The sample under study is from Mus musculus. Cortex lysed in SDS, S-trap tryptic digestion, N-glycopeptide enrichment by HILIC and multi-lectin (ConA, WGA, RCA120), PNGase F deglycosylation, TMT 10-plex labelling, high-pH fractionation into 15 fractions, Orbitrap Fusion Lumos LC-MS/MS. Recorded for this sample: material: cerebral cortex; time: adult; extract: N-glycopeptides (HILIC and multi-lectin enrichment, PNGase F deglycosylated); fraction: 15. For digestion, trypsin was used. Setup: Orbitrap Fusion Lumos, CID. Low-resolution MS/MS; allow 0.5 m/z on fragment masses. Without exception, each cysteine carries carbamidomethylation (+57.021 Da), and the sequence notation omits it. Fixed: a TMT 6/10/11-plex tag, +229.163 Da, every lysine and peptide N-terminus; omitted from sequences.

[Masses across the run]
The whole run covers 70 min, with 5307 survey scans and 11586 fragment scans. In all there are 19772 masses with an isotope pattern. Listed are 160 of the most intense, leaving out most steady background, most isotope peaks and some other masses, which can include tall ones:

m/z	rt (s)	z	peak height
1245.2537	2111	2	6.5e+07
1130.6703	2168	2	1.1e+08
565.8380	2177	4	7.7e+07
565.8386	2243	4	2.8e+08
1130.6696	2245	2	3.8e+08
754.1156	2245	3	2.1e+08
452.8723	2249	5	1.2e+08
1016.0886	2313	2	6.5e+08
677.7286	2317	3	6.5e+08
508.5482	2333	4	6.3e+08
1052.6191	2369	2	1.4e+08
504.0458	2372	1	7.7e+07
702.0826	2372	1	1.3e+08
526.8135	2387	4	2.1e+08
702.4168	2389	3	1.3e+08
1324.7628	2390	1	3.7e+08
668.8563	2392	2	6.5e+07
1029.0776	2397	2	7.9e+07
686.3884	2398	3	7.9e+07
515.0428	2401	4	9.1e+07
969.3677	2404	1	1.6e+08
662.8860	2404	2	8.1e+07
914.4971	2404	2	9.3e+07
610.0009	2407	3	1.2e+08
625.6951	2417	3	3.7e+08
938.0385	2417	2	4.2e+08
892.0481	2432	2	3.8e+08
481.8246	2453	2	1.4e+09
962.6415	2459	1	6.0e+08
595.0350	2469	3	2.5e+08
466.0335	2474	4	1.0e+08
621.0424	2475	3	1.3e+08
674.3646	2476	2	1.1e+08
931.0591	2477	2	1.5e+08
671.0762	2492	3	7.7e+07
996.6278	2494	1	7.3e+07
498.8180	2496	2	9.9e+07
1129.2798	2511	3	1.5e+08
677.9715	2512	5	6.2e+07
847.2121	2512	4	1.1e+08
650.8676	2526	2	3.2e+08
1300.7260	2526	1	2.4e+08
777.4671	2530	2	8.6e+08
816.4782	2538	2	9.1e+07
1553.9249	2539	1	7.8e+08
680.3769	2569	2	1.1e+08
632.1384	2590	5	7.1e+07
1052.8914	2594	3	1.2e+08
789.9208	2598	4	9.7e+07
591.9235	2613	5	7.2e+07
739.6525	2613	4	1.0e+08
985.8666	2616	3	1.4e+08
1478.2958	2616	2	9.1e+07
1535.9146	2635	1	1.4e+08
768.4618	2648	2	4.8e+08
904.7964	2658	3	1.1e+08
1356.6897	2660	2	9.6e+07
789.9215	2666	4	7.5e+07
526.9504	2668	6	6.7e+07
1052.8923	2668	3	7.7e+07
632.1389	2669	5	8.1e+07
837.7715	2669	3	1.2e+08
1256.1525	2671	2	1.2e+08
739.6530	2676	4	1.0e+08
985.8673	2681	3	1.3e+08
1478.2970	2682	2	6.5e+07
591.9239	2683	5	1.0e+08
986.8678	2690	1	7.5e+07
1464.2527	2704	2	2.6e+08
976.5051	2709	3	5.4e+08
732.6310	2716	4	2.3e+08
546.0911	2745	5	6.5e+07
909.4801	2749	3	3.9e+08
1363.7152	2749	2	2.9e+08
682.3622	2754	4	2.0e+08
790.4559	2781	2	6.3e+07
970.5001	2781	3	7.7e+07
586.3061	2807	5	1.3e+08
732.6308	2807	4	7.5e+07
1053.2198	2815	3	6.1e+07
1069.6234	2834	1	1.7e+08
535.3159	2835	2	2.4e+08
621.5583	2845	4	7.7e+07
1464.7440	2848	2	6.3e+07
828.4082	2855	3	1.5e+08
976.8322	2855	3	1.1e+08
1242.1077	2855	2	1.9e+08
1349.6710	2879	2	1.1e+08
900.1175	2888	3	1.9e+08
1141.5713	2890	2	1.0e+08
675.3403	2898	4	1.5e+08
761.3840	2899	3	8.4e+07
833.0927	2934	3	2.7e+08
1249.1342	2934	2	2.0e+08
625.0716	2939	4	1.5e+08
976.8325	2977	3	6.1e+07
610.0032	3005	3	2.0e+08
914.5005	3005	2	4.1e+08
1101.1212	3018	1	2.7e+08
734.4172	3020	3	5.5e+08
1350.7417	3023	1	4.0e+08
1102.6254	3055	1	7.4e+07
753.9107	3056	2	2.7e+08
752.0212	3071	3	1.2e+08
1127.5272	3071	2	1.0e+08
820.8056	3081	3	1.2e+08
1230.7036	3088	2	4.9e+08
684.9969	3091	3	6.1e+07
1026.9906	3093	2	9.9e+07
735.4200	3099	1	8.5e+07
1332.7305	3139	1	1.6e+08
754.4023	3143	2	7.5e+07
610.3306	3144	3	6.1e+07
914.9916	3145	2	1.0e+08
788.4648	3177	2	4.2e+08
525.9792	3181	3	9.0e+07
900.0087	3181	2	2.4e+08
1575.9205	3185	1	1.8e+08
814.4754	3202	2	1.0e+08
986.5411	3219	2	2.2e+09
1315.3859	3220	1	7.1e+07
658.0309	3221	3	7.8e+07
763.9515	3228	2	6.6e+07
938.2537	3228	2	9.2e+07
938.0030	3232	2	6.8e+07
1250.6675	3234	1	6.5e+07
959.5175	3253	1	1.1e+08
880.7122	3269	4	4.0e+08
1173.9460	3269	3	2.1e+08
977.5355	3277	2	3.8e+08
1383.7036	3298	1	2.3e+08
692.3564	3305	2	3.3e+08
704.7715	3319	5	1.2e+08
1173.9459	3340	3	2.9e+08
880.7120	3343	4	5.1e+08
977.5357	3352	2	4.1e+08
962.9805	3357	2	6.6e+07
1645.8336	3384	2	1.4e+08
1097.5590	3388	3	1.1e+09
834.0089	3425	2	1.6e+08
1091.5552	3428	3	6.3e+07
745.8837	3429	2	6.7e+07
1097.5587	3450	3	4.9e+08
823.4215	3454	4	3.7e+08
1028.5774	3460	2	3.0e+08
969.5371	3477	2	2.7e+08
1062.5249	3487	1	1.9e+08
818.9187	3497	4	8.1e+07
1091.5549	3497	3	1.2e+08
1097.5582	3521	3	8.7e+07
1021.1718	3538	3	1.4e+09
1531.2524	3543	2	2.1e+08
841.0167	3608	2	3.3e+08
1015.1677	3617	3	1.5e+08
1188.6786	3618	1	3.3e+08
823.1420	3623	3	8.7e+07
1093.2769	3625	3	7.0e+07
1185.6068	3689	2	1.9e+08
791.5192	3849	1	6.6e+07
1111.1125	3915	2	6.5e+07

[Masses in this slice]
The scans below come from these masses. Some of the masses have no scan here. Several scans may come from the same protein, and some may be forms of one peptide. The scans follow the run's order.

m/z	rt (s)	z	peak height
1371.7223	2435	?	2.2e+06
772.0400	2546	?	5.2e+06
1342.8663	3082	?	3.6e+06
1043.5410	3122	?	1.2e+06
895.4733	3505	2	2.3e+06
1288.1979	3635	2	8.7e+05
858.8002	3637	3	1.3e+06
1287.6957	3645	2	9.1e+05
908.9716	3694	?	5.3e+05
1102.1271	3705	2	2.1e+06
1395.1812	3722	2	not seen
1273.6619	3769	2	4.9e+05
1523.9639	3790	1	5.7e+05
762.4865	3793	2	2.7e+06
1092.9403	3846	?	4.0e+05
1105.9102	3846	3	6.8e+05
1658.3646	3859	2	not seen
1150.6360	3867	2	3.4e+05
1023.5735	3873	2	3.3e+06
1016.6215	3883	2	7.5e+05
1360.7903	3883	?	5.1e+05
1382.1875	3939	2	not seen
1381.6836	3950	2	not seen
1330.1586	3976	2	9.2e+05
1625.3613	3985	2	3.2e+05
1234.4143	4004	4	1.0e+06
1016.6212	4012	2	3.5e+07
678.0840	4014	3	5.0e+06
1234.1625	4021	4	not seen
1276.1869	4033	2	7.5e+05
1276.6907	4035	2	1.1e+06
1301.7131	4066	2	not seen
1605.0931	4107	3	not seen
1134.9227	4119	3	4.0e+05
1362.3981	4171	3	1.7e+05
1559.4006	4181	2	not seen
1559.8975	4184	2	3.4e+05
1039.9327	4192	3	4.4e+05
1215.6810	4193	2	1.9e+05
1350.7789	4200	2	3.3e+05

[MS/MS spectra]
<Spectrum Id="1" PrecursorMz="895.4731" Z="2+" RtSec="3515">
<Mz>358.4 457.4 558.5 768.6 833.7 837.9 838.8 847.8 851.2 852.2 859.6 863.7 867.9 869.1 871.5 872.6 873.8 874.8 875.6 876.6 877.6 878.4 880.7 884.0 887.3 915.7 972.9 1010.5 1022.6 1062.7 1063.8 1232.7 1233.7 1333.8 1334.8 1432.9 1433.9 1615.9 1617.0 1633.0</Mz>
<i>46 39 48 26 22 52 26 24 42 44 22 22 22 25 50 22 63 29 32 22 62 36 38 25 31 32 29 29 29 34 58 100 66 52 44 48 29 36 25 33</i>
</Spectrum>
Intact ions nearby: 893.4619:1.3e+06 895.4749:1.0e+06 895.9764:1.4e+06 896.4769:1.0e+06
Ions assigned: y6+ (875.6) | y7+ (1022.6) | y9+ (1232.7) | y10+ (1333.8) | y11+ (1432.9) | b1+ (358.4) | b2+ (457.4) | b3+ (558.5) | b5+ (768.6) | b6+ (915.7) | b7+ (1062.7) | b11+ (1615.9) | y6+ iso1 (876.6) | y9+ iso1 (1233.7) | y10+ iso1 (1334.8) | y11+ iso1 (1433.9) | b11+ iso1 (1617.0)
Assignment: QVTPLFFYFQN[Deamidated]R (prob. 0.80); else QVTPLFFYFQ[Deamidated]NR (prob. 0.15)
Positional isomers that this scan does not fully resolve.

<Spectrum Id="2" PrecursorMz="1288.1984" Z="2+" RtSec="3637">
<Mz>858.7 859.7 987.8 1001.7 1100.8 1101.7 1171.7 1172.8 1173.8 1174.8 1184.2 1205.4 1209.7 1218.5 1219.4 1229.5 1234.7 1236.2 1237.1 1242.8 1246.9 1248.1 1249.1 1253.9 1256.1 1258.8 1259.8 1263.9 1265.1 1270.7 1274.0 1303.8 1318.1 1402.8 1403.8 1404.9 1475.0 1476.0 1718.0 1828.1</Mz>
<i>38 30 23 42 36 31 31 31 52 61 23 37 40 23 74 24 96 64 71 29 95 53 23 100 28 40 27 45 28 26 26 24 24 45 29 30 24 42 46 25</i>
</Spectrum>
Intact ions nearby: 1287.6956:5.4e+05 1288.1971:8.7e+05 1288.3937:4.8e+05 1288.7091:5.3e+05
Ions assigned: y6+ (858.7) | y7+ (987.8) | y8+ (1173.8) | y11+ (1475.0) | b7+ (1001.7) | b8+ (1100.8) | b9+ (1171.7) | b8+ iso1 (1101.7)
Assignment: YMHSGPVVAMVWEGLNVVK via the M+1 peak (prob. 0.85); else YMHSGPVVAMVWEGLN[Deamidated]VVK (prob. 0.05)
Either deamidation, or the instrument picked a heavier isotope.

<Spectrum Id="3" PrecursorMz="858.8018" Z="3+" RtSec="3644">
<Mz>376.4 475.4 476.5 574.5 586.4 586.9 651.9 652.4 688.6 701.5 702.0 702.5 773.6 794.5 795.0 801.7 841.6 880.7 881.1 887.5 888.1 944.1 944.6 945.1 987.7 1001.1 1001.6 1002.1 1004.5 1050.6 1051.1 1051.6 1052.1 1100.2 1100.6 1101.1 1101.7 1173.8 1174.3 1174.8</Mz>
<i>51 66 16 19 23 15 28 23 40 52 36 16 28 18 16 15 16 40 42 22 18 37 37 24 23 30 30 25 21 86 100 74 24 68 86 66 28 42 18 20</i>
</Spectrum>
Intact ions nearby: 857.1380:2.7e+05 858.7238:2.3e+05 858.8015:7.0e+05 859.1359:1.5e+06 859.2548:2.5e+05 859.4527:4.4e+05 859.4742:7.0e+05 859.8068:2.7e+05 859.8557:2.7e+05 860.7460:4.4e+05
Ions assigned: y1+ (376.4) | y2+ (475.4) | y3+ (574.5) | y4+ (688.6) | y5+ (801.7) | y7+ (987.7) | y8+ (1173.8) | b7+ (1001.6) | b8+ (1100.6) | b9++ (586.4) | b10++ (651.9) | b11++ (701.5) | b12++ (794.5) | b14++ (887.5) | b15++ (944.1) | b16++ (1001.1) | b17++ (1050.6) | b18++ (1100.2) | y6-NH3+ (841.6) | y2+ iso1 (476.5)
Assignment: YMHSGPVVAMVWEGLNVVK (prob. 0.99)

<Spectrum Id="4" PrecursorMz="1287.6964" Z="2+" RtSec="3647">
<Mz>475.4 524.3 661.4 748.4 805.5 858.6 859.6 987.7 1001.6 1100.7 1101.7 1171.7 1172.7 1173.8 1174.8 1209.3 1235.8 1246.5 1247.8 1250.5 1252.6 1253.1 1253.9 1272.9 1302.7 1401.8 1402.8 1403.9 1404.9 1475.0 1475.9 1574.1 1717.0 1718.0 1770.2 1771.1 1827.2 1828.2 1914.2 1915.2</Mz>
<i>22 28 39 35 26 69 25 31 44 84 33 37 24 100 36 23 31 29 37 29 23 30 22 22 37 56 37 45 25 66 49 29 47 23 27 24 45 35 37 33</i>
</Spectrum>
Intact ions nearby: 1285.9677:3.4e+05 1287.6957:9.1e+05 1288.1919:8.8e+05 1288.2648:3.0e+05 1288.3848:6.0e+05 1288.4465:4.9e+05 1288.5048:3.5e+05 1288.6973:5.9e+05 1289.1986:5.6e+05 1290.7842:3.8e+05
The same neutral mass as scan 3, at another charge and at about the same time. The peaks in common include scan 3's b7+, b8+, y2+, y7+ and y8+.
Ions assigned: y2+ (475.4) | y6+ (858.6) | y7+ (987.7) | y8+ (1173.8) | y9+ (1272.9) | y10+ (1403.9) | y11+ (1475.0) | y12+ (1574.1) | y14+ (1770.2) | y15+ (1827.2) | y16+ (1914.2) | b2+ (524.3) | b3+ (661.4) | b4+ (748.4) | b5+ (805.5) | b7+ (1001.6) | b8+ (1100.7) | b9+ (1171.7) | b10+ (1302.7) | b11+ (1401.8) | b13+ (1717.0) | y6+ iso1 (859.6) | b8+ iso1 (1101.7) | b9+ iso1 (1172.7) | y8+ iso1 (1174.8) | b11+ iso1 (1402.8) | y10+ iso1 (1404.9) | y11+ iso1 (1475.9) | b13+ iso1 (1718.0) | y14+ iso1 (1771.1) | y15+ iso1 (1828.2) | y16+ iso1 (1915.2)
Assignment: YMHSGPVVAMVWEGLNVVK (prob. 0.99)

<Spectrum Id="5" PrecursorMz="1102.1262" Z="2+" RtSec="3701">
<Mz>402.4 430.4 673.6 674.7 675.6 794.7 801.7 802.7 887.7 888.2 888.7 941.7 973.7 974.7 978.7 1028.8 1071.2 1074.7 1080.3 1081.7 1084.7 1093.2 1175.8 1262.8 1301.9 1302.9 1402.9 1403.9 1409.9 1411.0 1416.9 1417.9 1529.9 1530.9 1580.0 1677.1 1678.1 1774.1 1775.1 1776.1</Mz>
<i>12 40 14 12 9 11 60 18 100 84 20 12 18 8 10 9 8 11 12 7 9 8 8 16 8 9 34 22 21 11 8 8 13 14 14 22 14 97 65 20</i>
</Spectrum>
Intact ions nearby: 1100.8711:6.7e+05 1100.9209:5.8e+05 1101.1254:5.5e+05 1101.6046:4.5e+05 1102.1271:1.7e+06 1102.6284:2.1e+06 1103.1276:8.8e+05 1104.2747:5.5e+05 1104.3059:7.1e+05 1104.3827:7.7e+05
Ions assigned: y7+ (801.7) | y10+ (1074.7) | y11+ (1175.8) | y12+ (1262.8) | y13+ (1409.9) | y15+ (1580.0) | y16+ (1677.1) | y17+ (1774.1) | y17++ (887.7) | b2+ (430.4) | b6+ (794.7) | b7+ (941.7) | b8+ (1028.8) | b12+ (1402.9) | a2+ (402.4) | p-H2O++ (1093.2) | y7+ iso1 (802.7) | b12+ iso1 (1403.9) | y13+ iso1 (1411.0) | y16+ iso1 (1678.1) | y17+ iso1 (1775.1)
Assignment: SLPPGLFSTSAN[Deamidated]LSTLVLR (prob. 0.90)

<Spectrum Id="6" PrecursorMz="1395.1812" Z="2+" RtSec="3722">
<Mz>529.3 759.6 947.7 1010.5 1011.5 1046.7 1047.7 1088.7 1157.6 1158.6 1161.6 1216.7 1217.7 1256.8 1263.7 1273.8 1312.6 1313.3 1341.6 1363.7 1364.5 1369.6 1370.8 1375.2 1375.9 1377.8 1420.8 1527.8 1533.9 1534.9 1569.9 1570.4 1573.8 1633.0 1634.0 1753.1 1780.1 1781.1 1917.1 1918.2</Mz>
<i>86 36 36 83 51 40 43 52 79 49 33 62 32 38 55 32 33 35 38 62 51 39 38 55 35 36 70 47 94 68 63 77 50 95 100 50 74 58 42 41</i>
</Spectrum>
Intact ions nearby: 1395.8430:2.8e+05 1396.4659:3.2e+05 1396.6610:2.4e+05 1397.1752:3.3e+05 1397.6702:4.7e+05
Ions assigned: y11+ (1010.5) | y12+ (1157.6) | y13+ (1256.8) | y14+ (1369.6) | y16+ (1573.8) | b3+ (529.3) | b8+ (1088.7) | b9+ (1216.7) | b10+ (1273.8) | b11+ (1420.8) | b12+ (1533.9) | b13+ (1633.0) | b14+ (1780.1) | b15+ (1917.1) | b20++ (1161.6) | y11+ iso1 (1011.5) | y12+ iso1 (1158.6) | b9+ iso1 (1217.7) | y14+ iso1 (1370.8) | b12+ iso1 (1534.9) | b13+ iso1 (1634.0) | b14+ iso1 (1781.1) | b15+ iso1 (1918.2)
Assignment: LADQCTGLQGFLVFHSFGGGTGSGF (prob. 0.90)

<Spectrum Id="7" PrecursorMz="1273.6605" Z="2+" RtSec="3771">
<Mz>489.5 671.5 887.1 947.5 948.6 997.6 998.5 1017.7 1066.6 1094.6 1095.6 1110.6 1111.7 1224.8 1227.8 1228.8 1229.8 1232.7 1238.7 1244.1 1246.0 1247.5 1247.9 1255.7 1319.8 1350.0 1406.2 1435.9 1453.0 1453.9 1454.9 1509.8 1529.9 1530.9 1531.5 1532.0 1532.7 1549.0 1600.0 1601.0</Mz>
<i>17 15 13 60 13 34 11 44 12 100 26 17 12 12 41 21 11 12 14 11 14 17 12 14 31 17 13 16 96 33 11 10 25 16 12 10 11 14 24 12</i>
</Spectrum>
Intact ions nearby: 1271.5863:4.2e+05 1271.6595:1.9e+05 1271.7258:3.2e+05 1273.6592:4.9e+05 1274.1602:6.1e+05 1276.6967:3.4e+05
Ions assigned: y2+ (489.5) | y7+ (1017.7) | y9+ (1227.8) | y11+ (1453.0) | y12+ (1600.0) | b3+ (671.5) | b5+ (947.5) | b6+ (1094.6) | b8+ (1319.8) | b10+ (1529.9) | y11-NH3+ (1435.9) | a6+ (1066.6) | b5+ iso1 (948.6) | b6+ iso1 (1095.6) | y9+ iso1 (1228.8) | y11+ iso1 (1453.9) | b10+ iso1 (1530.9) | y12+ iso1 (1601.0)
Assignment: FMYFEFPQPLPVCGDIK (prob. 0.90)

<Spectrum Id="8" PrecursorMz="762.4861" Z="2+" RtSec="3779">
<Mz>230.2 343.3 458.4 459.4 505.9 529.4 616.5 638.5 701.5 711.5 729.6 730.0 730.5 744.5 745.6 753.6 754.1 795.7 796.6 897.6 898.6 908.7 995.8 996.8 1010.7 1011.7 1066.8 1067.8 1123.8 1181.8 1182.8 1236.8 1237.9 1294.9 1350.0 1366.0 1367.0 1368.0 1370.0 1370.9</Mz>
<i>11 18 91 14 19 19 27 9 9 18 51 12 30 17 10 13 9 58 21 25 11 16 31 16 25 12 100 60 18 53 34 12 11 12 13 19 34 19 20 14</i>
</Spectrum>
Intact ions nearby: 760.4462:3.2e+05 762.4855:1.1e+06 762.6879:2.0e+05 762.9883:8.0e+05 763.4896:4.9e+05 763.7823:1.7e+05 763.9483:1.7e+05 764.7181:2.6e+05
Ions assigned: y7+ (795.7) | y8+ (908.7) | y9+ (995.8) | y10+ (1066.8) | y11+ (1181.8) | b1+ (343.3) | b2+ (458.4) | b3+ (529.4) | b4+ (616.5) | b5+ (729.6) | b7+ (897.6) | b8+ (1010.7) | b9+ (1123.8) | b10+ (1236.8) | b11+ (1350.0) | b5-H2O+ (711.5) | a5+ (701.5) | p-H2O++ (753.6) | b2+ iso1 (459.4) | y7+ iso1 (796.6) | b7+ iso1 (898.6) | y9+ iso1 (996.8) | b8+ iso1 (1011.7) | y10+ iso1 (1067.8) | y11+ iso1 (1182.8) | b10+ iso1 (1237.9)
Assignment: LN[Deamidated]ASLPALLLIR (prob. 0.99)

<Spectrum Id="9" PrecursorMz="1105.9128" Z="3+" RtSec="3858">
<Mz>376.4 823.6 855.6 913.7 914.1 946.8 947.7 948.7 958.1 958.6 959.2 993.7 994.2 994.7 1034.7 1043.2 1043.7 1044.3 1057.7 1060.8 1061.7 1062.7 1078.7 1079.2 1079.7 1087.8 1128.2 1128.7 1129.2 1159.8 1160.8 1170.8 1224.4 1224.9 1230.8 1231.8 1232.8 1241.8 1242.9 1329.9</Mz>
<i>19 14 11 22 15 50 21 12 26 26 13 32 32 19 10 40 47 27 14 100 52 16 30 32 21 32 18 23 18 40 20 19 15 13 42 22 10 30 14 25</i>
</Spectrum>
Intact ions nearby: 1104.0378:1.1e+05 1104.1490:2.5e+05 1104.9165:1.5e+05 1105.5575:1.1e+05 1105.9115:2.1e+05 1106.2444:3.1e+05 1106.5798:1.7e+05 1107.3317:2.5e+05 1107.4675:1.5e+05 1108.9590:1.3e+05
Ions assigned: y1+ (376.4) | y6+ (946.8) | y7+ (1060.8) | y8+ (1159.8) | y9+ (1230.8) | y10+ (1329.9) | b5+ (823.6) | b7+ (1057.7) | b8+ (1170.8) | b9+ (1241.8) | b17++ (958.1) | b18++ (993.7) | b19++ (1043.2) | b20++ (1078.7) | b21++ (1128.2) | b16-H2O++ (913.7) | b23-H2O++ (1224.9) | y6+ iso1 (947.7) | y7+ iso1 (1061.7) | y8+ iso1 (1160.8) | y9+ iso1 (1231.8) | b9+ iso1 (1242.9)
Assignment: SPFYVSFLAGCVAGSAAAVAVNPCDVVK via the M+1 peak (prob. 0.90)

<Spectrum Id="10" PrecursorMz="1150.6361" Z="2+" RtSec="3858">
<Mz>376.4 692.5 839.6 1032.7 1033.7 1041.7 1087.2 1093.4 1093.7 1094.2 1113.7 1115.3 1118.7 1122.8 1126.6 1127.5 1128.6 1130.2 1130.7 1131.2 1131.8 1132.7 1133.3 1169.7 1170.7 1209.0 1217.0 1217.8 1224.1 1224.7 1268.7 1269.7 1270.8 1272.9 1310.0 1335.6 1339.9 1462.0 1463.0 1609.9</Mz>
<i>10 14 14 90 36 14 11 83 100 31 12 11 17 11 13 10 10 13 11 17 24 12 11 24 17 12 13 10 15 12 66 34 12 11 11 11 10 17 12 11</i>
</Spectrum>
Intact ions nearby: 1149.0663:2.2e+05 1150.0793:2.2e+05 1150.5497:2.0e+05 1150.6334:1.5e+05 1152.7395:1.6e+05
Ions assigned: y1+ (376.4) | y7+ (1032.7) | y8+ (1131.8) | y11+ (1462.0) | b3+ (692.5) | b4+ (839.6) | b7+ (1169.7) | b8+ (1268.7) | y8-H2O+ (1113.7) | y7+ iso1 (1033.7) | y8+ iso1 (1132.7) | b7+ iso1 (1170.7) | b8+ iso1 (1269.7) | y11+ iso1 (1463.0)
Assignment: YWLFSNEVPGLFIEK (prob. 0.90)

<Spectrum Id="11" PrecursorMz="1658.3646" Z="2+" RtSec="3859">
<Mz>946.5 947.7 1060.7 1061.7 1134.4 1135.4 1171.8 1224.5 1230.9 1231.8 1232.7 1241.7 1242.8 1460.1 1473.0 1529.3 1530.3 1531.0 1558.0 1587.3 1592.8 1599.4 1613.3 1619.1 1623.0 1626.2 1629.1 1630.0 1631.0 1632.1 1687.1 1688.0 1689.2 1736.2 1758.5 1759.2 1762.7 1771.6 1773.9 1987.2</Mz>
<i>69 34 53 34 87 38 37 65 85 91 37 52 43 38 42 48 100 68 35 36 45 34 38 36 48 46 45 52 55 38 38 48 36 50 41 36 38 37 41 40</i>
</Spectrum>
Ions assigned: y6+ (946.5) | y9+ (1231.8) | y12+ (1473.0) | y14+ (1631.0) | y15+ (1688.0) | y16+ (1759.2) | b9+ (1241.7) | b12+ (1558.0) | b13+ (1629.1) | y6+ iso1 (947.7) | y9+ iso1 (1232.7) | b9+ iso1 (1242.8) | b13+ iso1 (1630.0) | y14+ iso1 (1632.1)
Assignment: SPFYVSFLAGCVAGSAAAVAVN[Deamidated]PCDVVK (prob. 0.50); else SPFYVSFLAGCVAGSAAAVAVNPCDVVK via the M+1 peak (prob. 0.30)
Either deamidation, or the instrument picked a heavier isotope.

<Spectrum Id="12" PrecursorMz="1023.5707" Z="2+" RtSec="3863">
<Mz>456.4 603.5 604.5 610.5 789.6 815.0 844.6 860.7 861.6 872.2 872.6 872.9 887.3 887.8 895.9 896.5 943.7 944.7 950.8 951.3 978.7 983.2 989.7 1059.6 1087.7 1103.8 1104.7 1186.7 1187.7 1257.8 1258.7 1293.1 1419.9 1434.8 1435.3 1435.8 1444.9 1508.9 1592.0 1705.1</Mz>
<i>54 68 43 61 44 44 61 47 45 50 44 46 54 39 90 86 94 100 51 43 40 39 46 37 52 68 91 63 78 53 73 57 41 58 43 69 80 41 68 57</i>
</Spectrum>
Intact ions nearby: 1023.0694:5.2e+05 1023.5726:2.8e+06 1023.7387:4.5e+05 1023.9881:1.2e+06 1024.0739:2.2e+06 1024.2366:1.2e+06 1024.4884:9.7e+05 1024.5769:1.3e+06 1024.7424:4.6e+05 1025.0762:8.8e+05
Ions assigned: y3+ (610.5) | y6+ (943.7) | y8+ (1186.7) | y9+ (1257.8) | b2+ (456.4) | b3+ (603.5) | b4+ (789.6) | b5+ (860.7) | b6+ (989.7) | b7+ (1103.8)
Assignment: ILFWAQ[Deamidated]NFSVAYK (prob. 0.55); else ILFWAQN[Deamidated]FSVAYK (prob. 0.40)
Positional isomers that this scan does not fully resolve.

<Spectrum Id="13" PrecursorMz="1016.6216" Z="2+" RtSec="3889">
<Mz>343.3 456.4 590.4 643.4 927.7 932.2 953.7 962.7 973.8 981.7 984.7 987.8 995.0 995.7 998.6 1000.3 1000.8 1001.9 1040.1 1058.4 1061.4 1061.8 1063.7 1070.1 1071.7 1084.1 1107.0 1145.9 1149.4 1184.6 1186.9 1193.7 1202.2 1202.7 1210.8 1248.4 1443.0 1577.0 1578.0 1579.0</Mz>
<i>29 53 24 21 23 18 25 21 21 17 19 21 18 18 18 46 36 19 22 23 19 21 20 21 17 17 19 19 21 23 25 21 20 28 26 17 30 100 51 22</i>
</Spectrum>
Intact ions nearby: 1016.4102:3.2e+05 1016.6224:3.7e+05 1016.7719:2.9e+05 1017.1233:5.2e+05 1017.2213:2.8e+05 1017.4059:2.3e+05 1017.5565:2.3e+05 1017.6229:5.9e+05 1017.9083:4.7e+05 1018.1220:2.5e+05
Ions assigned: y3+ (590.4) | y7+ (962.7) | y8+ (1063.7) | y9+ (1210.8) | y13+ (1577.0) | b1+ (343.3) | b2+ (456.4) | b12+ (1443.0) | y9-NH3+ (1193.7) | y13+ iso1 (1578.0)
Assignment: LIPLGVFTGLSN[Deamidated]LTK (prob. 0.60)

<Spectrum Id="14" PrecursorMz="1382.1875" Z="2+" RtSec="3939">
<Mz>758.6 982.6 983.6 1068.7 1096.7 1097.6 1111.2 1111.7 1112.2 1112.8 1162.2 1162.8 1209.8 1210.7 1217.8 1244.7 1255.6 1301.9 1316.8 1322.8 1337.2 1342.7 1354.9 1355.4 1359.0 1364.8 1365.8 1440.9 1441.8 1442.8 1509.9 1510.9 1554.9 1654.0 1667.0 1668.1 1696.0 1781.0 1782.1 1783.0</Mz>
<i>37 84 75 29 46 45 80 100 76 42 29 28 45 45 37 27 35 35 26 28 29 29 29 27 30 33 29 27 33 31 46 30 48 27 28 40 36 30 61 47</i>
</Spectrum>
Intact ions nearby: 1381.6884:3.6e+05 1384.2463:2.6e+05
Ions assigned: y8+ (982.6) | y9+ (1096.7) | y10+ (1209.8) | y11+ (1322.8) | b5+ (758.6) | b7+ (1068.7) | b10+ (1440.9) | b12+ (1667.0) | b13+ (1781.0)
Assignment: TQAVEYFGEWILNPSNYAFQR via the M+1 peak (prob. 0.35); else TQAVEYFGEWILN[Deamidated]PSNYAFQR (prob. 0.35); else TQAVEYFGEWILNPSN[Deamidated]YAFQR (prob. 0.10)
Either deamidation, or the instrument picked a heavier isotope.

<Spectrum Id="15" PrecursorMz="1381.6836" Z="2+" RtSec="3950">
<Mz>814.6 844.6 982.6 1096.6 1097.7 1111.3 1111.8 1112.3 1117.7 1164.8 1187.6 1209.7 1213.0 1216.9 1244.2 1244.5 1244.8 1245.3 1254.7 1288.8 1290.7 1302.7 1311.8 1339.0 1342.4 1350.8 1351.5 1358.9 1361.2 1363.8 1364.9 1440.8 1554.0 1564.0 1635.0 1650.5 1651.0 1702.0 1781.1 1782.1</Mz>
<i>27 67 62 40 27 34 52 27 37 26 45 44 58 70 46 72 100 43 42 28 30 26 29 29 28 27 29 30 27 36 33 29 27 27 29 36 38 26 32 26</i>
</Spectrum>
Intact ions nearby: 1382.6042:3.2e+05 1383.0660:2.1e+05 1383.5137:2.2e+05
Ions assigned: y8+ (982.6) | y9+ (1096.6) | y10+ (1209.7) | y20++ (1216.9) | b9+ (1254.7) | b10+ (1440.8) | b11+ (1554.0) | b13+ (1781.1) | b13+ iso1 (1782.1)
Assignment: TQAVEYFGEWILNPSNYAFQR (prob. 0.90)

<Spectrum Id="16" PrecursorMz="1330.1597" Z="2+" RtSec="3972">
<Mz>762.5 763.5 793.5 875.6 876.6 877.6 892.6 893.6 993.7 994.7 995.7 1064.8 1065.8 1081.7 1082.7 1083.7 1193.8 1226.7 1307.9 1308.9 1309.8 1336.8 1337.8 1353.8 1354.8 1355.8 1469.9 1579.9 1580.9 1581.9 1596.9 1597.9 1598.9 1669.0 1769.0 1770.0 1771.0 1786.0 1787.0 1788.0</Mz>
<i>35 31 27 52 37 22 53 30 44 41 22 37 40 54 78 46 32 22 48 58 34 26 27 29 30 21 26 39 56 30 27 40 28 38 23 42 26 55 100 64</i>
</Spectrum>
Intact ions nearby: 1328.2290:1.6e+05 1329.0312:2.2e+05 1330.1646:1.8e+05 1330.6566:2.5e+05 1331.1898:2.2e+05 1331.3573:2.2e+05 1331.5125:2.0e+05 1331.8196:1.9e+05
Ions assigned: y10+ (1081.7) | y12+ (1309.8) | y13+ (1469.9) | b5+ (762.5) | b6+ (875.6) | y7-NH3+ (793.5) | b6+ iso1 (876.6)
Assignment: SMSINLPMSCLDSIALGFNFGR (prob. 0.90)

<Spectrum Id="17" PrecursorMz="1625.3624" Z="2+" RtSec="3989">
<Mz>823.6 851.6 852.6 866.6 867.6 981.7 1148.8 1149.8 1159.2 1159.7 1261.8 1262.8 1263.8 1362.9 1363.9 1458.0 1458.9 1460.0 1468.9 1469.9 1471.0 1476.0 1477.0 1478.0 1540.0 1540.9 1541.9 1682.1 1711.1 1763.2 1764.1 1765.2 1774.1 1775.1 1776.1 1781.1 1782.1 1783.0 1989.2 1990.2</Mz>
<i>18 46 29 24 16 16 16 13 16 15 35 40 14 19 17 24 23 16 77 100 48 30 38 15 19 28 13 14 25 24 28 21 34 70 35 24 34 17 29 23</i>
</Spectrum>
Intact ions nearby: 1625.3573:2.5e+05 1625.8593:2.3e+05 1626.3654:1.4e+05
Ions assigned: y5+ (866.6) | y6+ (981.7) | y10+ (1468.9) | y11+ (1540.0) | y13+ (1774.1) | b6+ (851.6) | b9+ (1148.8) | b10+ (1261.8) | b11+ (1362.9) | b12+ (1476.0) | b15+ (1781.1) | b12-H2O+ (1458.0) | b15-H2O+ (1763.2) | b15-NH3+ (1764.1) | a6+ (823.6) | b6+ iso1 (852.6) | y5+ iso1 (867.6) | b9+ iso1 (1149.8) | b11+ iso1 (1363.9) | b15-NH3+ iso1 (1765.2)
Assignment: SQTTGFPSLITIFSAPNYLDVYNNK via the M+1 peak (prob. 0.75); else SQTTGFPSLITIFSAPN[Deamidated]YLDVYNNK (prob. 0.05)
Either deamidation, or the instrument picked a heavier isotope.

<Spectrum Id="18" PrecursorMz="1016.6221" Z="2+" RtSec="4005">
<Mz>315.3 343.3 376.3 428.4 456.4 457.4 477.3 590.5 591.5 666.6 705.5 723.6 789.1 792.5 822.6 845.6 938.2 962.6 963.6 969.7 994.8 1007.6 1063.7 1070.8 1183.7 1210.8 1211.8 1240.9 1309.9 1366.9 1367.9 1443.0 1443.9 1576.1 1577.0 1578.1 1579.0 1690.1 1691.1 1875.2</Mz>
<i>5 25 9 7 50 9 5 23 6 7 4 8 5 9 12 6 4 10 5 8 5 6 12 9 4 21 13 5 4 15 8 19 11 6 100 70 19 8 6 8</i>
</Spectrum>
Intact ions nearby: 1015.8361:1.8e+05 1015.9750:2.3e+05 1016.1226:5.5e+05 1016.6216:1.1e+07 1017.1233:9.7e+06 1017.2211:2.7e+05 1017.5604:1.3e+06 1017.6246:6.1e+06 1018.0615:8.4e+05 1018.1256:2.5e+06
Ions assigned: y1+ (376.3) | y2+ (477.3) | y3+ (590.5) | y5+ (792.5) | y7+ (962.6) | y8+ (1063.7) | y9+ (1210.8) | y11+ (1366.9) | y13+ (1577.0) | y13++ (789.1) | y14+ (1690.1) | y14++ (845.6) | b1+ (343.3) | b2+ (456.4) | b4+ (666.6) | b5+ (723.6) | b6+ (822.6) | b7+ (969.7) | b8+ (1070.8) | b10+ (1240.9) | b12+ (1443.0) | a1+ (315.3) | a2+ (428.4) | p-H2O++ (1007.6) | b2+ iso1 (457.4) | y3+ iso1 (591.5) | y7+ iso1 (963.6) | y9+ iso1 (1211.8) | y11+ iso1 (1367.9) | b12+ iso1 (1443.9) | y13+ iso1 (1578.1) | y14+ iso1 (1691.1)
Assignment: LIPLGVFTGLSN[Deamidated]LTK (prob. 0.99)

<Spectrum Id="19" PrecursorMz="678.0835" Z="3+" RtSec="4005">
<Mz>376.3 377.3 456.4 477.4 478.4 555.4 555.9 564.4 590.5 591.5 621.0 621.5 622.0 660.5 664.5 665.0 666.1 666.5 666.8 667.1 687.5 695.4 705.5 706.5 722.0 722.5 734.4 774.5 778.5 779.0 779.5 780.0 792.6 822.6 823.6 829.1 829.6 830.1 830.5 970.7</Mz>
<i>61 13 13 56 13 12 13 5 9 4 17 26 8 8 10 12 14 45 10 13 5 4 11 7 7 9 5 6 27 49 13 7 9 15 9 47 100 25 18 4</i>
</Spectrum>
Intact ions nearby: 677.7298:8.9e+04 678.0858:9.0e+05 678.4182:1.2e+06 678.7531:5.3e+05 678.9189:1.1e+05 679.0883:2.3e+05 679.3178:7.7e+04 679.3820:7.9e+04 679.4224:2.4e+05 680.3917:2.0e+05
Same neutral mass as scan 18, in a different charge state and at about the same time. The peaks in common include that scan's b2+, b4+, b6+, y1+, y2+, y3+ and y5+.
Ions assigned: y1+ (376.3) | y2+ (477.4) | y3+ (590.5) | y4+ (705.5) | y5+ (792.6) | b2+ (456.4) | b4+ (666.5) | b6+ (822.6) | b9++ (564.4) | b10++ (621.0) | b11++ (664.5) | b12++ (722.0) | b13++ (778.5) | b14++ (829.1) | y4-H2O+ (687.5) | y5-H2O+ (774.5) | b9-H2O++ (555.4) | y1+ iso1 (377.3) | y2+ iso1 (478.4) | y3+ iso1 (591.5) | y4+ iso1 (706.5) | b6+ iso1 (823.6)
Assignment: LIPLGVFTGLSN[Deamidated]LTK (prob. 0.98)

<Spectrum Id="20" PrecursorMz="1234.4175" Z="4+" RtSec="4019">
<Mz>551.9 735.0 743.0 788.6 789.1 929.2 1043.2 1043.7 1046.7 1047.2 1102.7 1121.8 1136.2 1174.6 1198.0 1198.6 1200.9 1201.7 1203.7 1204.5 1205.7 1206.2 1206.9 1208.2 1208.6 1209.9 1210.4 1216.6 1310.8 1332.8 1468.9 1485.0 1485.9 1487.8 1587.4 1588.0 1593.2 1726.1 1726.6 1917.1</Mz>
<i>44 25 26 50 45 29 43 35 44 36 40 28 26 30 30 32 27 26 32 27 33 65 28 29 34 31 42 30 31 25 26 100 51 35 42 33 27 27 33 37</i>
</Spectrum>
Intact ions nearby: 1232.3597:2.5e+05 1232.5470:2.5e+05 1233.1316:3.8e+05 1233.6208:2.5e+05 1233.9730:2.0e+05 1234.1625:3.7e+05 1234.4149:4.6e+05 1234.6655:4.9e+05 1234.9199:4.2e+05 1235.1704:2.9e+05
Ions assigned: y8+ (1102.7) | y8++ (551.9) | y12+ (1485.0) | y12++ (743.0) | b9++ (788.6) | b12++ (929.2) | b14++ (1043.2) | b16++ (1136.2) | b38+++ (1587.4) | y12+ iso1 (1485.9)
Assignment: EDFELQLNKPLALDSVFSTSLWGGMLVPIGDKPSSIADR via the M+1 peak (prob. 0.40)

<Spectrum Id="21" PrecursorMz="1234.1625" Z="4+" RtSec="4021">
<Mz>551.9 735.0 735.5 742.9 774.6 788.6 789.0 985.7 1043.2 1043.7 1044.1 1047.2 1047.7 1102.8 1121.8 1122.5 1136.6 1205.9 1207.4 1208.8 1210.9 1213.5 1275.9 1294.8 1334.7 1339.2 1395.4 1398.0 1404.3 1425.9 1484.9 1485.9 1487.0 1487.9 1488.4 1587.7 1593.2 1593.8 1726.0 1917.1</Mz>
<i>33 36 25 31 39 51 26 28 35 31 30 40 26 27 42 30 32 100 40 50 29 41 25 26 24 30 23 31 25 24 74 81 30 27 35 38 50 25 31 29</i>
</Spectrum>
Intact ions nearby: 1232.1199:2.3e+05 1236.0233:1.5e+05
Ions assigned: y8+ (1102.8) | y8++ (551.9) | y12+ (1484.9) | y12++ (742.9) | b9++ (788.6) | b13++ (985.7) | b14++ (1043.2) | b16++ (1136.6) | b19-H2O++ (1294.8) | y12+ iso1 (1485.9)
Assignment: EDFELQLNKPLALDSVFSTSLWGGMLVPIGDKPSSIADR (prob. 0.60)

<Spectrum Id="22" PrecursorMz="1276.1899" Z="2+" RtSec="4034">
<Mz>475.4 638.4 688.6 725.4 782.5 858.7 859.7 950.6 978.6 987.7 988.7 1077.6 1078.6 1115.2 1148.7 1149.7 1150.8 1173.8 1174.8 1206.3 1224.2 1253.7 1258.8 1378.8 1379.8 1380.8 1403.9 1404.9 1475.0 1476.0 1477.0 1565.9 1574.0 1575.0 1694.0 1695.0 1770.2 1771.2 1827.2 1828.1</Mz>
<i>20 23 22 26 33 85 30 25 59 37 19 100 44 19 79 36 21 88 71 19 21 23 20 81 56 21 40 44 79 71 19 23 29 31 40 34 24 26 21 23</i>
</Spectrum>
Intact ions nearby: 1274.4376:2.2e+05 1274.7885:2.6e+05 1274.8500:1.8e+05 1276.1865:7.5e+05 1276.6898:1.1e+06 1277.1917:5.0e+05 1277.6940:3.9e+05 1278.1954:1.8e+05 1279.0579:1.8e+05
Ions assigned: y2+ (475.4) | y4+ (688.6) | y6+ (858.7) | y7+ (987.7) | y8+ (1173.8) | y10+ (1403.9) | y11+ (1475.0) | y12+ (1574.0) | y14+ (1770.2) | y15+ (1827.2) | b3+ (638.4) | b4+ (725.4) | b5+ (782.5) | b7+ (978.6) | b8+ (1077.6) | b9+ (1148.7) | b11+ (1378.8) | b13+ (1694.0) | a7+ (950.6) | y6+ iso1 (859.7) | y7+ iso1 (988.7) | b8+ iso1 (1078.6) | b9+ iso1 (1149.7) | y8+ iso1 (1174.8) | b11+ iso1 (1379.8) | y10+ iso1 (1404.9) | y11+ iso1 (1476.0) | y12+ iso1 (1575.0) | b13+ iso1 (1695.0) | y14+ iso1 (1771.2) | y15+ iso1 (1828.1)
Assignment: YMNSGPVVAMVWEGLNVVK (prob. 0.99)

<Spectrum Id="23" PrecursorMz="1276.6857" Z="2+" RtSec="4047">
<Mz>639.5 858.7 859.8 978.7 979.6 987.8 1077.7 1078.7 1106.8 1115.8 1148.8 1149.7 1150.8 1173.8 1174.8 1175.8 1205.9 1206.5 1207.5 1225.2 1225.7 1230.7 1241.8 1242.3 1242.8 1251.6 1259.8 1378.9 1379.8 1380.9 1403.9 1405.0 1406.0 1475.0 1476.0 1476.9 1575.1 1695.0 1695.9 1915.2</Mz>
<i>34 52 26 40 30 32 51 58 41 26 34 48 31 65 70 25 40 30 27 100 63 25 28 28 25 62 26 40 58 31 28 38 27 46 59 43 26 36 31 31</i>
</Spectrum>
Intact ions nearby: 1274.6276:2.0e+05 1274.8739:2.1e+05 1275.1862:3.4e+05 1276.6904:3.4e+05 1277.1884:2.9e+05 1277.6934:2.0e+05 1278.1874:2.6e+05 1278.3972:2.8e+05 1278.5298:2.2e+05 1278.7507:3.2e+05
Relative to scan 22, this peptide measures about 0.99 Da heavier. Recurring here: scan 22's y6+, y7+, y8+, y10+ and y11+.
Ions assigned: y6+ (858.7) | y7+ (987.8) | y8+ (1173.8) | y10+ (1403.9) | y11+ (1475.0) | b3+ (639.5) | b7+ (979.6) | b8+ (1078.7) | b9+ (1149.7) | b11+ (1379.8) | b13+ (1695.0) | y6+ iso1 (859.8) | b9+ iso1 (1150.8) | b11+ iso1 (1380.9) | b13+ iso1 (1695.9)
Assignment: YMN[Deamidated]SGPVVAMVWEGLNVVK (prob. 0.70)

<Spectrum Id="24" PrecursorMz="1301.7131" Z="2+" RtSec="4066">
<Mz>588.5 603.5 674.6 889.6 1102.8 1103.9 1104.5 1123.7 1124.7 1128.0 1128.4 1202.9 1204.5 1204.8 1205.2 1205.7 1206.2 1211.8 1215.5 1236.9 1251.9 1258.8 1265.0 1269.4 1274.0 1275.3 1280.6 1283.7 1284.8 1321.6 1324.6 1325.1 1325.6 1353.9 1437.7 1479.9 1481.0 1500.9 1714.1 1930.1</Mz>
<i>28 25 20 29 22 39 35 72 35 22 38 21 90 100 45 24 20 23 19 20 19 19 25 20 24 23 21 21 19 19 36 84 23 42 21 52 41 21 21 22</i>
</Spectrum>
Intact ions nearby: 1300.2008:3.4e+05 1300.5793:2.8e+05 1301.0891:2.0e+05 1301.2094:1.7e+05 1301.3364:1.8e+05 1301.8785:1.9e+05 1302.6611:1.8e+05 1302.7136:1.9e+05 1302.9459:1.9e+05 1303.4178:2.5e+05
Ions assigned: y3+ (588.5) | y5+ (889.6) | y7+ (1102.8) | y10+ (1479.9) | b3+ (603.5) | b4+ (674.6) | b8+ (1123.7) | b11+ (1500.9) | b13+ (1714.1) | b8+ iso1 (1124.7) | y10+ iso1 (1481.0)
Assignment: LLFAGYNDYTINVWDVLK (prob. 0.90)

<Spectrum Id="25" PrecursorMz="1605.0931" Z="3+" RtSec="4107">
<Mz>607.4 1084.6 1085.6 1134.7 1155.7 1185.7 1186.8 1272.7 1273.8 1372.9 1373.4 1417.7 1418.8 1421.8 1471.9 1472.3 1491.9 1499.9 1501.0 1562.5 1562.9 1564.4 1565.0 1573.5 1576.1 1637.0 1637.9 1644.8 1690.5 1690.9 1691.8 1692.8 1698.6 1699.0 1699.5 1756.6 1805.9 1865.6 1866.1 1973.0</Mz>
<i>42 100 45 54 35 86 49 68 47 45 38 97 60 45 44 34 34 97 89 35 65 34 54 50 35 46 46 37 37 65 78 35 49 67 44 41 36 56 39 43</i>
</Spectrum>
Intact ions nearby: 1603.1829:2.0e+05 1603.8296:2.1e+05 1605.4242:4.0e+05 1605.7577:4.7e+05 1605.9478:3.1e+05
Ions assigned: y10+ (1185.7) | y11+ (1272.7) | y14+ (1499.9) | y15+ (1637.0) | y25++ (1421.8) | y28++ (1562.5) | y30++ (1699.0) | y31++ (1756.6) | y33++ (1865.6) | b3+ (607.4) | b7+ (1084.6) | b8+ (1155.7) | b10+ (1417.7) | b12+ (1690.9) | b7+ iso1 (1085.6) | y10+ iso1 (1186.8) | y11+ iso1 (1273.8) | b10+ iso1 (1418.8) | y14+ iso1 (1501.0) | y15+ iso1 (1637.9) | b12+ iso1 (1691.8)
Assignment: VYDACMDAFDCLPLAALMN[Deamidated]QQFLCVHGGLSPEINTLDDIR (prob. 0.30); else VYDACMDAFDCLPLAALMNQQFLCVHGGLSPEIN[Deamidated]TLDDIR (prob. 0.15); else VYDACMDAFDCLPLAALMNQ[Deamidated]QFLCVHGGLSPEINTLDDIR (prob. 0.15); else VYDACMDAFDCLPLAALMNQQ[Deamidated]FLCVHGGLSPEINTLDDIR (prob. 0.10)
Positional isomers that this scan does not fully resolve.

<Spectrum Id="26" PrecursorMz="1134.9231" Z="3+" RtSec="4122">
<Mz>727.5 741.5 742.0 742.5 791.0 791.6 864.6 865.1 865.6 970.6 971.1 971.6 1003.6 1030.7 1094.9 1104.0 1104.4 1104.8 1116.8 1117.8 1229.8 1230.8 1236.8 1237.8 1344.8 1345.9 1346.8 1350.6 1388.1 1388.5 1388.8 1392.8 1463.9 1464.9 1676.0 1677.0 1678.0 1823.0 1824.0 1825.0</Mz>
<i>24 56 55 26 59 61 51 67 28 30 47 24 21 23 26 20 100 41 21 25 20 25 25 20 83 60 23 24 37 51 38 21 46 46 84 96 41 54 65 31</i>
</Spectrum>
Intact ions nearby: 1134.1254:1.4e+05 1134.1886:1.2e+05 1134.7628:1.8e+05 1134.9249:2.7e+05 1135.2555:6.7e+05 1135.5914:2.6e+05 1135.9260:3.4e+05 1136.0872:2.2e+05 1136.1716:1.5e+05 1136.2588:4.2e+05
Ions assigned: y10+ (1236.8) | y12+ (1392.8) | y13+ (1463.9) | y15+ (1676.0) | y16+ (1823.0) | b9+ (1003.6) | b10+ (1116.8) | b11+ (1229.8) | b12+ (1344.8) | b13++ (741.5) | b14++ (791.0) | b15++ (864.6) | b17++ (970.6) | y10+ iso1 (1237.8) | b12+ iso1 (1345.9) | y15+ iso1 (1677.0) | y16+ iso1 (1824.0)
Assignment: AALAGGTTMILDHVFPDAGVSLLAAYEQWR (prob. 0.90)

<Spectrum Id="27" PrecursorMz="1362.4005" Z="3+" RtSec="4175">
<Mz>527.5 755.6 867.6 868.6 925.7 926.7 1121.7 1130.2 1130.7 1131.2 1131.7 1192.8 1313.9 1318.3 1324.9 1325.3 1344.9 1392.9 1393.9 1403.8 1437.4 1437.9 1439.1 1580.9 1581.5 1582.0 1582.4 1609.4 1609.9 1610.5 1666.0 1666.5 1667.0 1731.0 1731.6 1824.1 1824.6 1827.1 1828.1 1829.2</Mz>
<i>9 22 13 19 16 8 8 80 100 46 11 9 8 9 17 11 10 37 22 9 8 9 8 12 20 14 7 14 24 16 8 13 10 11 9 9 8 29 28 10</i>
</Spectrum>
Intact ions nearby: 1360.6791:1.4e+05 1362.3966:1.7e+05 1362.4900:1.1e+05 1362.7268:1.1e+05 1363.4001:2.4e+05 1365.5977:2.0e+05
Ions assigned: y12+ (1392.9) | y20++ (1130.2) | y29++ (1580.9) | y30++ (1609.4) | y31++ (1666.0) | b3+ (527.5) | b5+ (755.6) | b6+ (868.6) | b7+ (925.7) | b16+ (1827.1) | b25++ (1403.8) | y10+ or b10+ (1192.8) | b7+ iso1 (926.7) | y12+ iso1 (1393.9) | b16+ iso1 (1828.1)
Assignment: PLSVELGPGIMGAIFDGIQRPLSDISSQTQSIYIPR (prob. 0.60)

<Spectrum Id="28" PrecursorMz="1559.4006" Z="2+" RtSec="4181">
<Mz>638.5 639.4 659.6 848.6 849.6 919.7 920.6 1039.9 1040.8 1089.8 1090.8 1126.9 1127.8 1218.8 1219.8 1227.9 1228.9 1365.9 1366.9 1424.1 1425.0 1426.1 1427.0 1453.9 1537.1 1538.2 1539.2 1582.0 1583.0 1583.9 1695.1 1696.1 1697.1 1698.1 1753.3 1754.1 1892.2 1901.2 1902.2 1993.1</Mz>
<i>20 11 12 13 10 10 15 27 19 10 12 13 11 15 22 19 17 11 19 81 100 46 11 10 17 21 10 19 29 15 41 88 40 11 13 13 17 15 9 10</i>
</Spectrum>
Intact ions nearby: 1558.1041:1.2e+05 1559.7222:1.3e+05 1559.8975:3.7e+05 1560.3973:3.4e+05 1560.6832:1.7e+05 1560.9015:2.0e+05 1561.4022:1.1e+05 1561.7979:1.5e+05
Ions assigned: y4+ (659.6) | y8+ (1039.9) | y9+ (1126.9) | y10+ (1227.9) | y12+ (1424.1) | y13+ (1537.1) | y15+ (1753.3) | b3+ (638.5) | b5+ (848.6) | b6+ (919.7) | b8+ (1089.8) | b9+ (1218.8) | b10+ (1365.9) | b12+ (1582.0) | b13+ (1695.1) | b3+ iso1 (639.4) | y8+ iso1 (1040.8) | y9+ iso1 (1127.8) | y10+ iso1 (1228.9) | y15+ iso1 (1754.1)
Assignment: NFFPIAGLEFSELPVTSPLGIAVIK (prob. 0.99)

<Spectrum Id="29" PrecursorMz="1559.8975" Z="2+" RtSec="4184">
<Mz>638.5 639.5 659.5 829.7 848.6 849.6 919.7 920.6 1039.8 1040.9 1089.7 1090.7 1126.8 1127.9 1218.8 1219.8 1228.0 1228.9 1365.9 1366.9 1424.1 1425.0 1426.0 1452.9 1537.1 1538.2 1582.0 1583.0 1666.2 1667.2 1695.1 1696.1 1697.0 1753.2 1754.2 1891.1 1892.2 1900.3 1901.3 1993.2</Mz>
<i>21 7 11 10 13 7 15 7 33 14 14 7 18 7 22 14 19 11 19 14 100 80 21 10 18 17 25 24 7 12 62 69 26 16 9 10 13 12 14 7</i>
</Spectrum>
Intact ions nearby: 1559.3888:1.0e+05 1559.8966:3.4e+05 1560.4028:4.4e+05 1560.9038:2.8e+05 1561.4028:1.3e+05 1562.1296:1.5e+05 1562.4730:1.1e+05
Ions assigned: y4+ (659.5) | y6+ (829.7) | y8+ (1039.8) | y9+ (1126.8) | y10+ (1228.0) | y12+ (1424.1) | y13+ (1537.1) | y14+ (1666.2) | y15+ (1753.2) | y16+ (1900.3) | b3+ (638.5) | b5+ (848.6) | b6+ (919.7) | b8+ (1089.7) | b9+ (1218.8) | b10+ (1365.9) | b11+ (1452.9) | b12+ (1582.0) | b13+ (1695.1) | b15+ (1891.1) | b3+ iso1 (639.5) | b5+ iso1 (849.6) | b6+ iso1 (920.6) | y8+ iso1 (1040.9) | b8+ iso1 (1090.7) | y9+ iso1 (1127.9) | b9+ iso1 (1219.8) | y10+ iso1 (1228.9) | b10+ iso1 (1366.9) | y12+ iso1 (1425.0) | y13+ iso1 (1538.2) | b12+ iso1 (1583.0) | b13+ iso1 (1696.1) | y15+ iso1 (1754.2) | b15+ iso1 (1892.2) | y16+ iso1 (1901.3)
Assignment: NFFPIAGLEFSELPVTSPLGIAVIK via the M+1 peak (prob. 0.85); else N[Deamidated]FFPIAGLEFSELPVTSPLGIAVIK (prob. 0.15)
Either deamidation, or the instrument picked a heavier isotope.

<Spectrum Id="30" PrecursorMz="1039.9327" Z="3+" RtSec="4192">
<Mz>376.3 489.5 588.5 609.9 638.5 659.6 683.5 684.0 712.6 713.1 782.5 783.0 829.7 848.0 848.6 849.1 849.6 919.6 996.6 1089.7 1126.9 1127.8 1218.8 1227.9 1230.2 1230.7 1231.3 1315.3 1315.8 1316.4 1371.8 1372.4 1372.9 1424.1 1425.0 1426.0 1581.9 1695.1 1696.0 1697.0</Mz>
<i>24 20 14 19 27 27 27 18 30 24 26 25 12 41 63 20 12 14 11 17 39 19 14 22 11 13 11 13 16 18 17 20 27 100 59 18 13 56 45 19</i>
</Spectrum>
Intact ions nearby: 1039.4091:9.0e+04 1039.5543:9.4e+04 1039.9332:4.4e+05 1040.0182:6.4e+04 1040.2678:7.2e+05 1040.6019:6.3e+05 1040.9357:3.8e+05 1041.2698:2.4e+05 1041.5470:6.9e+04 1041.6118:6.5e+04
Same neutral mass as scan 28, in a different charge state and at about the same time. Recurring here: that scan's b8+, b9+, b12+, b13+, y4+, y9+, y10+ and y12+.
Ions assigned: y1+ (376.3) | y2+ (489.5) | y3+ (588.5) | y4+ (659.6) | y6+ (829.7) | y9+ (1126.9) | y10+ (1227.9) | y12+ (1424.1) | y12++ (712.6) | b3+ (638.5) | b5+ (848.6) | b6+ (919.6) | b8+ (1089.7) | b9+ (1218.8) | b9++ (609.9) | b10++ (683.5) | b12+ (1581.9) | b13+ (1695.1) | b13++ (848.0) | b16++ (996.6) | b21++ (1230.2) | b23++ (1315.3) | b24++ (1371.8) | b12-H2O++ (782.5) | y9+ iso1 (1127.8) | y12+ iso1 (1425.0) | b13+ iso1 (1696.0)
Assignment: NFFPIAGLEFSELPVTSPLGIAVIK (prob. 0.99)

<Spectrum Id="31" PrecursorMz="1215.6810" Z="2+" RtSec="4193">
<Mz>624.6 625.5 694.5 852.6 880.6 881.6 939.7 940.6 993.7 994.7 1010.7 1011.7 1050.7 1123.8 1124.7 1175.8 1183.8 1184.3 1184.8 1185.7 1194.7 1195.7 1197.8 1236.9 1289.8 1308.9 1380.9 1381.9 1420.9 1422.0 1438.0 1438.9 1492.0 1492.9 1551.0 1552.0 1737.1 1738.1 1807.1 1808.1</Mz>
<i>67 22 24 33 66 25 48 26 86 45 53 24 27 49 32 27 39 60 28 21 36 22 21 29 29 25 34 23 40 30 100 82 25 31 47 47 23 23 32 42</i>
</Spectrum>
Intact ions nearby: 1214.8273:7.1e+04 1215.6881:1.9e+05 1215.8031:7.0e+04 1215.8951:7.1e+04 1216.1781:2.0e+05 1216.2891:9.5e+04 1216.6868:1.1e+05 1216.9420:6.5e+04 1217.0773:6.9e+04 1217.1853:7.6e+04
Ions assigned: y3+ (624.6) | y5+ (852.6) | y6+ (939.7) | y7+ (1010.7) | y8+ (1123.8) | y9+ (1236.9) | y11+ (1380.9) | y12+ (1438.0) | y13+ (1551.0) | y14+ (1737.1) | b4+ (694.5) | b5+ (880.6) | b6+ (993.7) | b7+ (1050.7) | b9+ (1194.7) | b11+ (1420.9) | b12+ (1492.0) | b15+ (1807.1) | b10-H2O+ (1289.8) | y3+ iso1 (625.5) | b5+ iso1 (881.6) | y6+ iso1 (940.6) | b6+ iso1 (994.7) | y7+ iso1 (1011.7) | y8+ iso1 (1124.7) | b9+ iso1 (1195.7) | y11+ iso1 (1381.9) | b11+ iso1 (1422.0) | y12+ iso1 (1438.9) | y13+ iso1 (1552.0) | y14+ iso1 (1738.1) | b15+ iso1 (1808.1)
Assignment: LYSTWIGGSILASLDTFK (prob. 0.99)

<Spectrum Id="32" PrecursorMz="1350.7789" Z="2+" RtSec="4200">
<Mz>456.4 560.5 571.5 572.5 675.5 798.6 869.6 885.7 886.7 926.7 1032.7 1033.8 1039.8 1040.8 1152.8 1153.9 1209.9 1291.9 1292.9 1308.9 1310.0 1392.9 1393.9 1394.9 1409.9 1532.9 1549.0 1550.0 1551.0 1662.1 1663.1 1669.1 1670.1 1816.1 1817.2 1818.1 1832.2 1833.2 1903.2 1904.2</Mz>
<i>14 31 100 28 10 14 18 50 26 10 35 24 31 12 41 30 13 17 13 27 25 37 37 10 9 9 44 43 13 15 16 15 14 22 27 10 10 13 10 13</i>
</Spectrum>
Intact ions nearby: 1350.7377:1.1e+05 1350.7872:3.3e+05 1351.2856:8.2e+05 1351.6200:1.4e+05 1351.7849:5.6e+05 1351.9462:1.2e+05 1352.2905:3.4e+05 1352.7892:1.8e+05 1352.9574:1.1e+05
Ions assigned: y3+ (560.5) | y4+ (675.5) | y6+ (885.7) | y7+ (1032.7) | y9+ (1291.9) | y10+ (1392.9) | y12+ (1549.0) | y13+ (1662.1) | y15+ (1832.2) | y16+ (1903.2) | b2+ (456.4) | b3+ (571.5) | b6+ (798.6) | b7+ (869.6) | b8+ (926.7) | b9+ (1039.8) | b10+ (1152.8) | b11+ (1209.9) | b12+ (1308.9) | b13+ (1409.9) | b15+ (1669.1) | b16+ (1816.1) | b3+ iso1 (572.5) | y6+ iso1 (886.7) | y7+ iso1 (1033.8) | b9+ iso1 (1040.8) | b10+ iso1 (1153.9) | y9+ iso1 (1292.9) | b12+ iso1 (1310.0) | y10+ iso1 (1393.9) | y12+ iso1 (1550.0) | y13+ iso1 (1663.1) | b15+ iso1 (1670.1) | b16+ iso1 (1817.2) | y15+ iso1 (1833.2) | y16+ iso1 (1904.2)
Assignment: LIN[Deamidated]GGIAGLIGVTCVFPIDLAK (prob. 0.95)

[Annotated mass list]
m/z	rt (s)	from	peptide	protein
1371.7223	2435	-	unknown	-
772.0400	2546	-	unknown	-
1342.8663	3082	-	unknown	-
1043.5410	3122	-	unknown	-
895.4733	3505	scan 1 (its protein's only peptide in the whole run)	QVTPLFFYFQN[Deamidated]R (site uncertain)	Anpep (rests on one peptide)
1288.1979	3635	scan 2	YMHSGPVVAMVWEGLNVVK via the M+1 peak	Nme1nme2
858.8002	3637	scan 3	YMHSGPVVAMVWEGLNVVK	Nme1nme2
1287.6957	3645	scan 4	YMHSGPVVAMVWEGLNVVK	Nme1nme2
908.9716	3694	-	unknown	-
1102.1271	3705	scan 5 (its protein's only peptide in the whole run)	SLPPGLFSTSAN[Deamidated]LSTLVLR	Lrg1 (rests on one peptide)
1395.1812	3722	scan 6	LADQCTGLQGFLVFHSFGGGTGSGF	Tuba1a (or a close relative)
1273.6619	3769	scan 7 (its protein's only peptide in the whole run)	FMYFEFPQPLPVCGDIK	Pten (rests on one peptide)
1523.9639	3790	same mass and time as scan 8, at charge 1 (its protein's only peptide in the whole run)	LN[Deamidated]ASLPALLLIR	Atp6ap1 (rests on one peptide)
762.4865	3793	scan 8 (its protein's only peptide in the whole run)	LN[Deamidated]ASLPALLLIR	Atp6ap1 (rests on one peptide)
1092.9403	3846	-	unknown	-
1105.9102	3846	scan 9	SPFYVSFLAGCVAGSAAAVAVNPCDVVK via the M+1 peak	Slc25a22
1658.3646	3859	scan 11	SPFYVSFLAGCVAGSAAAVAVN[Deamidated]PCDVVK (only a guess)	Slc25a22, if the peptide is right
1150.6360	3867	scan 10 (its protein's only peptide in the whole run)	YWLFSNEVPGLFIEK	Baz1b (rests on one peptide)
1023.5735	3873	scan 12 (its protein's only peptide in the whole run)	ILFWAQ[Deamidated]NFSVAYK (site uncertain)	Atp6ap1 (rests on one peptide)
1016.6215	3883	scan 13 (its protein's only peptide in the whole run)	LIPLGVFTGLSN[Deamidated]LTK (uncertain)	Lingo1, if the peptide is right (rests on one peptide)
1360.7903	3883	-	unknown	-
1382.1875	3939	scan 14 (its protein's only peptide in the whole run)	TQAVEYFGEWILNPSNYAFQR via the M+1 peak (uncertain)	Madd (rests on one peptide)
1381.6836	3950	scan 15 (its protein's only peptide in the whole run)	TQAVEYFGEWILNPSNYAFQR	Madd (rests on one peptide)
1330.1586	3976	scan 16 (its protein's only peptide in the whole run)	SMSINLPMSCLDSIALGFNFGR	Map2 (rests on one peptide)
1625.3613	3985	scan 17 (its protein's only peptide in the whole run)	SQTTGFPSLITIFSAPNYLDVYNNK via the M+1 peak (uncertain)	Ppp3ca (or a close relative) (rests on one peptide)
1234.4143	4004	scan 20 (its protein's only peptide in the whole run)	EDFELQLNKPLALDSVFSTSLWGGMLVPIGDKPSSIADR via the M+1 peak (only a guess)	Samm50, if the peptide is right (rests on one peptide)
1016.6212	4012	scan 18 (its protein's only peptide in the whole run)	LIPLGVFTGLSN[Deamidated]LTK	Lingo1 (rests on one peptide)
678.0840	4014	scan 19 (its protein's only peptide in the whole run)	LIPLGVFTGLSN[Deamidated]LTK	Lingo1 (rests on one peptide)
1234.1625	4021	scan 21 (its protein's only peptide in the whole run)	EDFELQLNKPLALDSVFSTSLWGGMLVPIGDKPSSIADR (uncertain)	Samm50, if the peptide is right (rests on one peptide)
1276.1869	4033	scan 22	YMNSGPVVAMVWEGLNVVK	Nme1nme2
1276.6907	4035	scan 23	YMN[Deamidated]SGPVVAMVWEGLNVVK (uncertain)	Nme1nme2, if the peptide is right
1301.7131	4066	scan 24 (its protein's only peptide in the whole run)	LLFAGYNDYTINVWDVLK	Gnb5 (rests on one peptide)
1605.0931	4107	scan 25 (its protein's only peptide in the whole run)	VYDACMDAFDCLPLAALMN[Deamidated]QQFLCVHGGLSPEINTLDDIR (only a guess)	Ppp3ca, if the peptide is right (rests on one peptide)
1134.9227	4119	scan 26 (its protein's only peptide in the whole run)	AALAGGTTMILDHVFPDAGVSLLAAYEQWR	Dpysl4 (rests on one peptide)
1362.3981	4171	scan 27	PLSVELGPGIMGAIFDGIQRPLSDISSQTQSIYIPR (uncertain)	Atp6v1a, if the peptide is right
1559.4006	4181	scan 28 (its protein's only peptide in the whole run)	NFFPIAGLEFSELPVTSPLGIAVIK	Dmxl2 (rests on one peptide)
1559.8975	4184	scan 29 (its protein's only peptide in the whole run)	NFFPIAGLEFSELPVTSPLGIAVIK via the M+1 peak	Dmxl2 (rests on one peptide)
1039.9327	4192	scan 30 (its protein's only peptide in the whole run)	NFFPIAGLEFSELPVTSPLGIAVIK	Dmxl2 (rests on one peptide)
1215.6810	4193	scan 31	LYSTWIGGSILASLDTFK	Actr1b (or a close relative)
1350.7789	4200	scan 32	LIN[Deamidated]GGIAGLIGVTCVFPIDLAK	Slc25a22

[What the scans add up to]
- Scans 2, 3, 4 and 22: 2 peptides of Nucleoside diphosphate kinase (Nme1nme2, E9PZF0). These scans cover residues 67-85 and 182-200 of its 267 residues. Scan 23 may belong here too.
- Scans 8 and 12: 2 peptides of V-type proton ATPase subunit S1 (Atp6ap1, Q9R1Q9). These scans cover residues 163-174 and 261-273 of its 463 residues.
- Scans 9 and 32: 2 peptides of Mitochondrial glutamate carrier 1 (Slc25a22, Q9D6M3). These scans cover residues 12-33 and 223-250 of its 323 residues. Scan 11 may belong here too.